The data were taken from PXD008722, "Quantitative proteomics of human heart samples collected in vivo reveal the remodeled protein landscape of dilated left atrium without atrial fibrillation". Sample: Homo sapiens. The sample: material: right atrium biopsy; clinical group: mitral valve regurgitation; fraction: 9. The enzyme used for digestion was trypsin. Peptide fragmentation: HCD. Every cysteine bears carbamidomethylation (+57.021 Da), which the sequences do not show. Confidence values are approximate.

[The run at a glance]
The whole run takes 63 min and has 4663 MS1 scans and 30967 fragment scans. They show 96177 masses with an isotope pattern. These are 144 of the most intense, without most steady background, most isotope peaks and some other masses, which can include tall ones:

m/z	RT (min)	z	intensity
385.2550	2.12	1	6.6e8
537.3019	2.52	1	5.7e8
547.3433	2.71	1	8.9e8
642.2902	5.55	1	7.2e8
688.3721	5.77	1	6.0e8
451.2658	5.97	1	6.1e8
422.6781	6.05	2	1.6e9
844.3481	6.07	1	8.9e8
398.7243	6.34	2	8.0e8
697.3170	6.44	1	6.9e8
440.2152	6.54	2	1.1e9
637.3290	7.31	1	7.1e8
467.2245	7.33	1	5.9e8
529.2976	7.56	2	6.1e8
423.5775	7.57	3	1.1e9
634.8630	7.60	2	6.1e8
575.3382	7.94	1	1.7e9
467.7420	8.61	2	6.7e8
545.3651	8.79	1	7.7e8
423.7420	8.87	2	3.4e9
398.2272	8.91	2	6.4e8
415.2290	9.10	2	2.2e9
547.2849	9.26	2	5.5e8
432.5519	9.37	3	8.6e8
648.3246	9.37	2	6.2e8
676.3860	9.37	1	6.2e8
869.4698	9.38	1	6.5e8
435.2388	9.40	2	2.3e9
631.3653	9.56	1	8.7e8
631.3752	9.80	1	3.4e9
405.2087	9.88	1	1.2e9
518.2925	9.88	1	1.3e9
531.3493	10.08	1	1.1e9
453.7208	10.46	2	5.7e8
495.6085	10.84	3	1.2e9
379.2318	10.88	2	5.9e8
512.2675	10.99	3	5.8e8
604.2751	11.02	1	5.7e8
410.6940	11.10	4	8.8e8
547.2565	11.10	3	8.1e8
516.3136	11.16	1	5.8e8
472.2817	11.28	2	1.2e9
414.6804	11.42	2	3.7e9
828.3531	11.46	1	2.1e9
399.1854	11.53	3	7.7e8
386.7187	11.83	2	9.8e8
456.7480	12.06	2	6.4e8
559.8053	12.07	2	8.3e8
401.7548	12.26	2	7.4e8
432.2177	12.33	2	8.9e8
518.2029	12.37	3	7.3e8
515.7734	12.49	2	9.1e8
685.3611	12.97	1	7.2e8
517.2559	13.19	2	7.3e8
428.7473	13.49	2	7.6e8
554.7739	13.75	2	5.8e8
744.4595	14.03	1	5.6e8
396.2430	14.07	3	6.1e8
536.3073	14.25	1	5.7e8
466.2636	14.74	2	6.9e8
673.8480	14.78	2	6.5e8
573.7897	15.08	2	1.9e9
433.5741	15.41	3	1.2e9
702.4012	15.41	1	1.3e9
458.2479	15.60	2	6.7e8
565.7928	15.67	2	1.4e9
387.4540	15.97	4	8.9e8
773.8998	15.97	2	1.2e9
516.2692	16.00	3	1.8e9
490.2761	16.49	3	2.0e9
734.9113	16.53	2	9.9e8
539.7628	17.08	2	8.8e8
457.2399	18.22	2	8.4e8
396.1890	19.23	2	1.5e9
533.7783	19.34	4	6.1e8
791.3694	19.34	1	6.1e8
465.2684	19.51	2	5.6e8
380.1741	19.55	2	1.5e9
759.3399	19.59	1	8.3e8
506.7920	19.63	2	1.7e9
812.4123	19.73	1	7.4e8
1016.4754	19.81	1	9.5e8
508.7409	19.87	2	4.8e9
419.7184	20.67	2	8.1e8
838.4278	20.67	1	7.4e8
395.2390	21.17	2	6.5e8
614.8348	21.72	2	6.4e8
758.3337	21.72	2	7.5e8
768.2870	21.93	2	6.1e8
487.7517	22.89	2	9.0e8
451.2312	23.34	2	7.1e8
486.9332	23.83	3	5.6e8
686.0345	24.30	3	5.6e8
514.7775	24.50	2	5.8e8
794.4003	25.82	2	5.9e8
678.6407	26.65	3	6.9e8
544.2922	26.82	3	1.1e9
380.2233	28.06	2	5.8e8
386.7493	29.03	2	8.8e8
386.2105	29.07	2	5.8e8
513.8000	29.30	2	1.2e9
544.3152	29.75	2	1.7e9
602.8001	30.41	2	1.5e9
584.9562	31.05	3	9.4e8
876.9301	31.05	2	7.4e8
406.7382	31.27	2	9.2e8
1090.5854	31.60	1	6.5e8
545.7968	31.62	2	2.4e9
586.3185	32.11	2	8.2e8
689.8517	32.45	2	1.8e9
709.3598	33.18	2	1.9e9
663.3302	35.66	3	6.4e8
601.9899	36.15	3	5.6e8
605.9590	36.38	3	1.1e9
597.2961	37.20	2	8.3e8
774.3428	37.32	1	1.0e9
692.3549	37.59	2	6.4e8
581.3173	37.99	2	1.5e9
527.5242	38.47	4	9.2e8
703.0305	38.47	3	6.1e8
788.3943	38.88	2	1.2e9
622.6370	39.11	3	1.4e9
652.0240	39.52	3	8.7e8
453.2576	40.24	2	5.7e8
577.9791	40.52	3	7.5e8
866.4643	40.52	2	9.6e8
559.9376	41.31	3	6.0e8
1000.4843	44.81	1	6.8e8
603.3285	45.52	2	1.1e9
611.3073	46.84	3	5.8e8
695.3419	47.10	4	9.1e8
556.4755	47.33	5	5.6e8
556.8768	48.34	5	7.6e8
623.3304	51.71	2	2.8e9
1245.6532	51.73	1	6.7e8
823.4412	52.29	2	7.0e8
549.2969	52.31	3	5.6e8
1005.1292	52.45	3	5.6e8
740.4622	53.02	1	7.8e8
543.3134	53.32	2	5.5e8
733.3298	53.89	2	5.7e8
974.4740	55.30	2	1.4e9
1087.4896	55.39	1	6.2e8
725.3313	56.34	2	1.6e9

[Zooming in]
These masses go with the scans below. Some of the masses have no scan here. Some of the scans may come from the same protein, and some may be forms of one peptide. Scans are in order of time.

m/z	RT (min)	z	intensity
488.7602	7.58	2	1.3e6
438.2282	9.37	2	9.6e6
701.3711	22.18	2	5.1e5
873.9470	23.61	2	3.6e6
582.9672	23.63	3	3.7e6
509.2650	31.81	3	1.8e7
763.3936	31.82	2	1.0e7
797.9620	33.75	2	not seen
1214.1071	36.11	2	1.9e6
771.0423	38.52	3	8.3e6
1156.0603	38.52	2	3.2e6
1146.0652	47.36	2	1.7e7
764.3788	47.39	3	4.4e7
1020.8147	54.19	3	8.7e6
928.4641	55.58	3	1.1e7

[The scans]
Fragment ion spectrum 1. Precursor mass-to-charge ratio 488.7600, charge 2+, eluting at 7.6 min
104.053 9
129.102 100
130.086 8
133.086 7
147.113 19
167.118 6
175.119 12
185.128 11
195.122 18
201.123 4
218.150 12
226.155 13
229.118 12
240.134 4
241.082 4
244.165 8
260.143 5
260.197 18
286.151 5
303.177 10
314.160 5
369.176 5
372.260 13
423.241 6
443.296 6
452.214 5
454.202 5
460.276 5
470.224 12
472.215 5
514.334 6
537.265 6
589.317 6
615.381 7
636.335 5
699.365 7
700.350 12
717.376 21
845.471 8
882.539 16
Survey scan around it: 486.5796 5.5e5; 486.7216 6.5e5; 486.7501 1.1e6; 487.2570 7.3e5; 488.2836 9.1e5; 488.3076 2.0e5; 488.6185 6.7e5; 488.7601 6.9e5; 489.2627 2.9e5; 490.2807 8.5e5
Rank 1: MKQELEAK
Est. probability: 0.90
Peak identities: 147.113 y1 | 218.150 y2 | 460.276 y4 | 589.317 y5 | 717.376 y6 | 845.471 y7 | 423.241 y7++ | 260.143 b2 | 129.102 y1-H2O | 130.086 y1-NH3 | 201.123 y2-NH3 | 699.365 y6-H2O | 700.350 y6-NH3 | 104.053 imm M

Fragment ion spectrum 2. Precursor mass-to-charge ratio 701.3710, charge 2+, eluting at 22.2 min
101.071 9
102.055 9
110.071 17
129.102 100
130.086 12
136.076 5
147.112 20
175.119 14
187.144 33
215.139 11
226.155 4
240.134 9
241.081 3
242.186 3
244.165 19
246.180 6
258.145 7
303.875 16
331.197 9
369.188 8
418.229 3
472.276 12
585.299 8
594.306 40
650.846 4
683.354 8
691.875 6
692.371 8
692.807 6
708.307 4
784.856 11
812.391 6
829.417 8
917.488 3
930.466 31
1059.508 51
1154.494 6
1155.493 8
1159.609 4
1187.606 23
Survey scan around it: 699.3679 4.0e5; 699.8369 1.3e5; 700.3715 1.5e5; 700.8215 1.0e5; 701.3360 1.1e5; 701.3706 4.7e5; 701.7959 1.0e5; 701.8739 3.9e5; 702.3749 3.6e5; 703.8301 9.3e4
Rank 1: TLKETQPWSSPK
Est. probability: 0.99
Protein: Neurofibromin (NF1, P21359)
Peak identities: 147.112 y1 | 244.165 y2 | 331.197 y3 | 418.229 y4 | 829.417 y7 | 930.466 y8 | 1059.508 y9 | 1187.606 y10 | 594.306 y10++ | 650.846 y11++ | 215.139 b2 | 472.276 b4 | 129.102 y1-H2O | 130.086 y1-NH3 | 226.155 y2-H2O | 683.354 y6-H2O | 812.391 y7-NH3 | 585.299 y10-H2O++ | 187.144 a2 | 692.371 prec-H2O++ | 240.134 internal KE-H2O | 242.186 internal LK | 258.145 internal KE | 101.071 imm Q | 102.055 imm E

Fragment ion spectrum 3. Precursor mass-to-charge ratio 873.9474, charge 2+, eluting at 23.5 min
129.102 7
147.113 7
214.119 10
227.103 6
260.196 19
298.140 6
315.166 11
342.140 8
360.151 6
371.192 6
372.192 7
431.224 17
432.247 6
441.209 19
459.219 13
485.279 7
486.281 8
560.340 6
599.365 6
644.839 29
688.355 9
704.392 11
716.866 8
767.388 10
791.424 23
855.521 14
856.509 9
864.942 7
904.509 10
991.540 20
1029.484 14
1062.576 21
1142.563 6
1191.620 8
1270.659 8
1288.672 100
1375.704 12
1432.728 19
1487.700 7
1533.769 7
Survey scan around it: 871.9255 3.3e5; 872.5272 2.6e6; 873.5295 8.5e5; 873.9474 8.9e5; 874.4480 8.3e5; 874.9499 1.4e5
Rank 1: GGVTGSPEASISGSKGDLK
Est. probability: 0.99
Protein: Neuroblast differentiation-associated protein AHNAK (AHNAK, Q09666)
Peak identities: 147.113 y1 | 260.196 y2 | 432.247 y4 | 560.340 y5 | 704.392 y7 | 791.424 y8 | 904.509 y9 | 991.540 y10 | 1062.576 y11 | 1191.620 y12 | 1288.672 y13 | 644.839 y13++ | 1375.704 y14 | 688.355 y14++ | 1432.728 y15 | 716.866 y15++ | 1533.769 y16 | 767.388 y16++ | 214.119 b3 | 315.166 b4 | 459.219 b6 | 1487.700 b17 | 129.102 y1-H2O | 1270.659 y13-H2O | 441.209 b6-H2O | 431.224 a6 | 864.942 prec-H2O++ | 227.103 internal PE | 298.140 internal PEA

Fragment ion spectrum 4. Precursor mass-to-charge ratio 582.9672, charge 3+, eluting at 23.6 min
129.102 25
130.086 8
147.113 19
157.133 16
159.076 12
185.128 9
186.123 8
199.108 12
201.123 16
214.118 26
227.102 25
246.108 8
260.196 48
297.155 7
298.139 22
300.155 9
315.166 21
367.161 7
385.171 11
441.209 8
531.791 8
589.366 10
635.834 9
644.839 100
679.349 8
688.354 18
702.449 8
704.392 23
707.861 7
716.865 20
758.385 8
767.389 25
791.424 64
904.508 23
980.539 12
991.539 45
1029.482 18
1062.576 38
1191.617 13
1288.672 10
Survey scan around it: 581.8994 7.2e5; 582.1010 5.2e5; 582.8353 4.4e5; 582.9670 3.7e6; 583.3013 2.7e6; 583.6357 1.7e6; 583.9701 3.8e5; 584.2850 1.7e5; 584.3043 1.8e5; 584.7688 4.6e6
The same neutral mass as scan 3, in a different charge state and at about the same time. The peaks in common include that scan's y10, y11, y12, y13, y13++, y14++, y15++ and y16++.
Rank 1: GGVTGSPEASISGSKGDLK
Est. probability: 0.99
Protein: Neuroblast differentiation-associated protein AHNAK (AHNAK, Q09666)
Peak identities: 147.113 y1 | 260.196 y2 | 704.392 y7 | 791.424 y8 | 904.508 y9 | 991.539 y10 | 1062.576 y11 | 531.791 y11++ | 1191.617 y12 | 1288.672 y13 | 644.839 y13++ | 688.354 y14++ | 716.865 y15++ | 767.389 y16++ | 214.118 b3 | 315.166 b4 | 129.102 y1-H2O | 130.086 y1-NH3 | 635.834 y13-H2O++ | 679.349 y14-H2O++ | 707.861 y15-H2O++ | 758.385 y16-H2O++ | 297.155 b4-H2O | 441.209 b6-H2O | 186.123 a3 | 159.076 internal TG | 199.108 internal PE-CO | 201.123 internal VT | 227.102 internal PE | 246.108 internal TGS | 298.139 internal PEA | 385.171 internal SPEA

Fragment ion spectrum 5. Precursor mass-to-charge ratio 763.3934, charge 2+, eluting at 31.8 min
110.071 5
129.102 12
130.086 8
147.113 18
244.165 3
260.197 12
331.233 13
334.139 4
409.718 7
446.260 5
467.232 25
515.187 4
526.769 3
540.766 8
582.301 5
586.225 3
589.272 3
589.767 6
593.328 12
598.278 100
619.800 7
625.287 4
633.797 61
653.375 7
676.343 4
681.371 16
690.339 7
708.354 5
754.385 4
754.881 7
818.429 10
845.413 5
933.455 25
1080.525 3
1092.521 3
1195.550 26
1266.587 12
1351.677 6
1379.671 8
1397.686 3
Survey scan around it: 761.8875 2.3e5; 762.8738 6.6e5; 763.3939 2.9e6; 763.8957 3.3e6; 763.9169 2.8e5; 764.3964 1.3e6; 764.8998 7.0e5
Rank 1: RVYYVHDFDALK
Est. probability: 0.99
Protein: Collagen alpha-6(VI) chain (COL6A6, A6NMZ7)
Peak identities: 147.113 y1 | 260.197 y2 | 331.233 y3 | 446.260 y4 | 593.328 y5 | 708.354 y6 | 845.413 y7 | 582.301 b4 | 681.371 b5 | 818.429 b6 | 409.718 b6++ | 933.455 b7 | 467.232 b7++ | 1080.525 b8 | 540.766 b8++ | 1195.550 b9 | 598.278 b9++ | 1266.587 b10 | 633.797 b10++ | 1379.671 b11 | 690.339 b11++ | 129.102 y1-H2O | 130.086 y1-NH3 | 1351.677 y11-H2O | 589.272 b9-H2O++ | 589.767 b9-NH3++ | 625.287 b10-NH3++ | 653.375 a5 | 754.385 prec-H2O++ | 754.881 prec-NH3++ | 334.139 internal FDA | 515.187 internal HDFD | 110.071 imm H

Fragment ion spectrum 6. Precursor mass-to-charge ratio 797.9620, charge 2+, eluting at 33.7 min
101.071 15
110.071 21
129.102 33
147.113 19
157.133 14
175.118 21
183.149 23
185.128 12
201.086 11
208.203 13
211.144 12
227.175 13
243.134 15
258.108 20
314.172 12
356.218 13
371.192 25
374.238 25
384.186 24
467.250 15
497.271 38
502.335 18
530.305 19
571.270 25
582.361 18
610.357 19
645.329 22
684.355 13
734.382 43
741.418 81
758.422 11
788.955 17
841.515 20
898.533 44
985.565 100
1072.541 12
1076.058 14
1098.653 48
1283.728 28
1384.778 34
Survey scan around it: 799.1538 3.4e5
Rank 1: LPTGQISGPEIKGGLK
Est. probability: 0.99
Protein: Neuroblast differentiation-associated protein AHNAK (AHNAK, Q09666)
Peak identities: 147.113 y1 | 374.238 y4 | 502.335 y5 | 841.515 y8 | 898.533 y9 | 985.565 y10 | 1098.653 y11 | 1283.728 y13 | 1384.778 y14 | 741.418 y15++ | 211.144 b2 | 497.271 b5 | 610.357 b6 | 129.102 y1-H2O | 183.149 a2 | 582.361 a6 | 788.955 prec-H2O++ | 243.134 internal EI | 384.186 internal PTGQ | 101.071 imm Q

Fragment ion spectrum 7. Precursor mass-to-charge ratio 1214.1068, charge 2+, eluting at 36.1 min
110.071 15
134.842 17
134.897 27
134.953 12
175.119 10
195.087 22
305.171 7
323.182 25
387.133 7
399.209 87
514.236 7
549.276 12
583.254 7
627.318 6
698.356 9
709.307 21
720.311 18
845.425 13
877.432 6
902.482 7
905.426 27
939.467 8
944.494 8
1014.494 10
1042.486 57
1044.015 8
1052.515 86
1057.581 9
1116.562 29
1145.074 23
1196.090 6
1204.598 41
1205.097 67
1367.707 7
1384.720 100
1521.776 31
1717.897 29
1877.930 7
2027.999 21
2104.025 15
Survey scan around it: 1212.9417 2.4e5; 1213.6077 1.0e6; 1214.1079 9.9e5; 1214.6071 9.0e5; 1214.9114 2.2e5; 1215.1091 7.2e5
Rank 1: HGKPECPVHPTELVFALDHSR at M+1
Est. probability: 0.99
Protein: Collagen alpha-6(VI) chain (COL6A6, A6NMZ7)
Peak identities: 175.119 y1 | 399.209 y3 | 514.236 y4 | 627.318 y5 | 698.356 y6 | 845.425 y7 | 944.494 y8 | 1057.581 y9 | 1384.720 y12 | 1521.776 y13 | 1717.897 y15 | 1877.930 y16 | 939.467 y16++ | 2104.025 y18 | 1052.515 y18++ | 1116.562 y19++ | 1145.074 y20++ | 195.087 b2 | 323.182 b3 | 549.276 b5 | 709.307 b6 | 905.426 b8 | 1042.486 b9 | 2027.999 b18 | 1014.494 b18++ | 305.171 b3-H2O | 877.432 a8 | 1204.598 prec-H2O++ | 1205.097 prec-NH3++ | 387.133 internal PEC | 583.254 internal PECPV | 720.311 internal PECPVH | 110.071 imm H

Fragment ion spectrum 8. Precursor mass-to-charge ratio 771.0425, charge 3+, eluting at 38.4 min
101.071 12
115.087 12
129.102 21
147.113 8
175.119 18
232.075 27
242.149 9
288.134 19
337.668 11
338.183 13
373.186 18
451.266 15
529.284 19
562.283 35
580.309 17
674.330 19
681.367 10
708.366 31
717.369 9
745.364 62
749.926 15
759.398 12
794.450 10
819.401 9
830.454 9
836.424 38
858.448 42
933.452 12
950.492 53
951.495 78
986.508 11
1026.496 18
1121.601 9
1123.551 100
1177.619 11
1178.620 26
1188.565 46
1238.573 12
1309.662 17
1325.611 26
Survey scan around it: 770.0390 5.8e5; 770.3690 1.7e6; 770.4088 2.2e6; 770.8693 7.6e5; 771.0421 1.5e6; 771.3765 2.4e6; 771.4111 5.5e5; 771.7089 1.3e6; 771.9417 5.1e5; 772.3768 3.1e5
Rank 1: IREGM(+15.99)AALQSDPW(+3.99)QQELYR
Est. probability: 0.90
Protein: Very long-chain specific acyl-CoA dehydrogenase, mitochondrial (ACADVL, P49748)
Peak identities: 175.119 y1 | 338.183 y2 | 451.266 y3 | 580.309 y4 | 708.366 y5 | 836.424 y6 | 1026.496 y7 | 1123.551 y8 | 562.283 y8++ | 1238.573 y9 | 1325.611 y10 | 819.401 y13++ | 674.330 b6 | 337.668 b6++ | 745.364 b7 | 373.186 b7++ | 858.448 b8 | 986.508 b9 | 1188.565 b11 | 681.367 b7-CH4SO | 794.450 b8-CH4SO | 717.369 a7 | 830.454 a8 | 242.149 internal LQ | 288.134 internal PW(+3.99) | 101.071 imm Q

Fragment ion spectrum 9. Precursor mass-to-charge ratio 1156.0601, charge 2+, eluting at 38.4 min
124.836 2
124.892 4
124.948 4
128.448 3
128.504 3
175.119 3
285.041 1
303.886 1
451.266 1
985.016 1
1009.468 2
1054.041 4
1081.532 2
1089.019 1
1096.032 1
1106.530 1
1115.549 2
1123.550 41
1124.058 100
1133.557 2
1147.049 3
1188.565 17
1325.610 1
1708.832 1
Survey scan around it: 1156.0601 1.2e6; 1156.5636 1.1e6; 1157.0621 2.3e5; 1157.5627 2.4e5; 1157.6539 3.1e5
Rank 1: IREGM(+15.99)AALQSDPW(+3.99)QQELYR
Est. probability: 0.35
Protein: Very long-chain specific acyl-CoA dehydrogenase, mitochondrial (ACADVL, P49748), if the peptide is right
Peak identities: 175.119 y1 | 451.266 y3 | 1123.550 y8 | 1325.610 y10 | 1708.832 y14 | 1188.565 b11 | 1009.468 y7-NH3 | 1106.530 y8-NH3 | 1124.058 prec-CH4SO++ | 1147.049 prec-H2O++

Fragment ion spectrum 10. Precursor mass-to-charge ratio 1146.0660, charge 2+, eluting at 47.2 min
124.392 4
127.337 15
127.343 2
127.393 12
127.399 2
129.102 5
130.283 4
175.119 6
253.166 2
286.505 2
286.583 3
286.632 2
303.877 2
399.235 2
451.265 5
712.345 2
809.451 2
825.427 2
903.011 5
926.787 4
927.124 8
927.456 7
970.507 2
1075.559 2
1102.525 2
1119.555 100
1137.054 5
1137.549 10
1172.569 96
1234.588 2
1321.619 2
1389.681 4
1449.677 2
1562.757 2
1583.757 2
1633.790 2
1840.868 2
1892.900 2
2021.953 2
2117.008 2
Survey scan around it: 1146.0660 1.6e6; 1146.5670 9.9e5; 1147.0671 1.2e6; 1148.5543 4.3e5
Rank 1: IREGMAALQSDPWQQELYR
Est. probability: 0.99
Protein: Very long-chain specific acyl-CoA dehydrogenase, mitochondrial (ACADVL, P49748)
Peak identities: 175.119 y1 | 451.265 y3 | 1119.555 y8 | 1234.588 y9 | 1321.619 y10 | 1449.677 y11 | 1562.757 y12 | 1633.790 y13 | 1892.900 y16 | 2021.953 y17 | 399.235 b3 | 970.507 b9 | 1172.569 b11 | 1583.757 b14 | 1840.868 b16 | 2117.008 b18 | 1102.525 y8-NH3 | 253.166 b2-NH3 | 712.345 b7-NH3 | 825.427 b8-NH3 | 1137.054 prec-H2O++ | 1137.549 prec-NH3++

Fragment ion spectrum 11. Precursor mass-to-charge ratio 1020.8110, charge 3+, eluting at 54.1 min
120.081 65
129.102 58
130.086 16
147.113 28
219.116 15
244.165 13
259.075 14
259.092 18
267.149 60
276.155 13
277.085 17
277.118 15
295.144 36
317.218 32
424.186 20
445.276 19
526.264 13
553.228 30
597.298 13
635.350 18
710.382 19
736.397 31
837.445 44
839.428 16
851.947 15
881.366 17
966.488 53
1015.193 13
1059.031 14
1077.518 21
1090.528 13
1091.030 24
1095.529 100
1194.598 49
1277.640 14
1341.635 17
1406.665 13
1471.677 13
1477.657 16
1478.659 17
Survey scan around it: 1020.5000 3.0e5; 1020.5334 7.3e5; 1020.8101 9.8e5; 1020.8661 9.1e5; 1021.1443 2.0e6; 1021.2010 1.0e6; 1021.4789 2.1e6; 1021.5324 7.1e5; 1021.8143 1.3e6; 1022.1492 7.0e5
Rank 1: FFEEVNDPAKNDALEM(+15.99)VEETTW(+3.99)QGLK
Est. probability: 0.90
Protein: Very long-chain specific acyl-CoA dehydrogenase, mitochondrial (ACADVL, P49748)
Peak identities: 147.113 y1 | 317.218 y3 | 445.276 y4 | 635.350 y5 | 736.397 y6 | 837.445 y7 | 966.488 y8 | 1095.529 y9 | 1194.598 y10 | 1341.635 y11 | 1090.528 y19++ | 295.144 b2 | 424.186 b3 | 553.228 b4 | 881.366 b7 | 1477.657 b13 | 129.102 y1-H2O | 130.086 y1-NH3 | 1077.518 y9-H2O | 1277.640 y11-CH4SO | 267.149 a2 | 259.075 internal EM(+15.99)-H2O | 259.092 internal EE | 277.085 internal EM(+15.99) | 277.118 internal FE | 526.264 internal PAKND | 597.298 internal PAKNDA | 120.081 imm F | 1091.030 y19++ isotope | 1478.659 b13 isotope

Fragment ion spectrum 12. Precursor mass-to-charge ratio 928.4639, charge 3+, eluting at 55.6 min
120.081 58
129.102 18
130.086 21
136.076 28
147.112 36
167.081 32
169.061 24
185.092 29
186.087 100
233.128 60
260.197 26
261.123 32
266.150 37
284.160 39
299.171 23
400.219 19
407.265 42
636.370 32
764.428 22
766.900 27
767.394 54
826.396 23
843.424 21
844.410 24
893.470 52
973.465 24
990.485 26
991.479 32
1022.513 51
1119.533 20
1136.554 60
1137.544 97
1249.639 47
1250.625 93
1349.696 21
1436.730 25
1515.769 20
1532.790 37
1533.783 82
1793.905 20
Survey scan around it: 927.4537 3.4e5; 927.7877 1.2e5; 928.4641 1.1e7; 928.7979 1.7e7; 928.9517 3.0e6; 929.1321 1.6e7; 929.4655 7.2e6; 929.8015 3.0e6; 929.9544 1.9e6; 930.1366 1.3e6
Rank 1: GQLTTDQVFPYPSVLN(+0.98)EEQTQFLK
Est. probability: 0.90
Protein: Very long-chain specific acyl-CoA dehydrogenase, mitochondrial (ACADVL, P49748)
Peak identities: 147.112 y1 | 260.197 y2 | 407.265 y3 | 636.370 y5 | 764.428 y6 | 893.470 y7 | 1022.513 y8 | 1137.544 y9 | 1349.696 y11 | 1436.730 y12 | 767.394 y13++ | 1793.905 y15 | 186.087 b2 | 299.171 b3 | 400.219 b4 | 843.424 b8 | 990.485 b9 | 129.102 y1-H2O | 130.086 y1-NH3 | 1119.533 y9-H2O | 169.061 b2-NH3 | 826.396 b8-NH3 | 973.465 b9-NH3 | 167.081 internal PS-H2O | 185.092 internal PS | 233.128 internal PY-CO | 261.123 internal PY | 266.150 internal PSV-H2O | 284.160 internal PSV | 120.081 imm F | 136.076 imm Y

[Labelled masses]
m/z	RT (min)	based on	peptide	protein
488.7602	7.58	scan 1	MKQELEAK	-
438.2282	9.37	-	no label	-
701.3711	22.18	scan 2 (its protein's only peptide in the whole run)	TLKETQPWSSPK	NF1 (rests on one peptide)
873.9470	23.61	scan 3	GGVTGSPEASISGSKGDLK	AHNAK
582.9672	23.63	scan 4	GGVTGSPEASISGSKGDLK	AHNAK
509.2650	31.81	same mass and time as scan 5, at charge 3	RVYYVHDFDALK	COL6A6
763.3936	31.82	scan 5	RVYYVHDFDALK	COL6A6
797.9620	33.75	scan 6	LPTGQISGPEIKGGLK	AHNAK
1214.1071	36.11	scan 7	HGKPECPVHPTELVFALDHSR at M+1	COL6A6
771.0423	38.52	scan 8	IREGM(+15.99)AALQSDPW(+3.99)QQELYR	ACADVL
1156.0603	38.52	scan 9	IREGM(+15.99)AALQSDPW(+3.99)QQELYR (only a guess)	ACADVL, if the peptide is right
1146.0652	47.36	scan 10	IREGMAALQSDPWQQELYR	ACADVL
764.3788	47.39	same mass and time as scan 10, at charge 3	IREGMAALQSDPWQQELYR	ACADVL
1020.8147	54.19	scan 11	FFEEVNDPAKNDALEM(+15.99)VEETTW(+3.99)QGLK	ACADVL
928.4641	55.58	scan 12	GQLTTDQVFPYPSVLN(+0.98)EEQTQFLK	ACADVL

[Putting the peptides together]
- Scans 3, 4 and 6: 2 peptides of Neuroblast differentiation-associated protein AHNAK (AHNAK, Q09666). These scans cover residues 5513-5528 and 5726-5744 of its 5890 residues.
- Scans 5 and 7: 2 peptides of Collagen alpha-6(VI) chain (COL6A6, A6NMZ7). These scans cover residues 589-600 and 1746-1766 of its 2263 residues.
- Scans 8, 10, 11 and 12: 3 peptides of Very long-chain specific acyl-CoA dehydrogenase, mitochondrial (ACADVL, P49748). These scans cover residues 80-103, 112-137 and 614-632 of its 655 residues. Scan 9 may belong here too.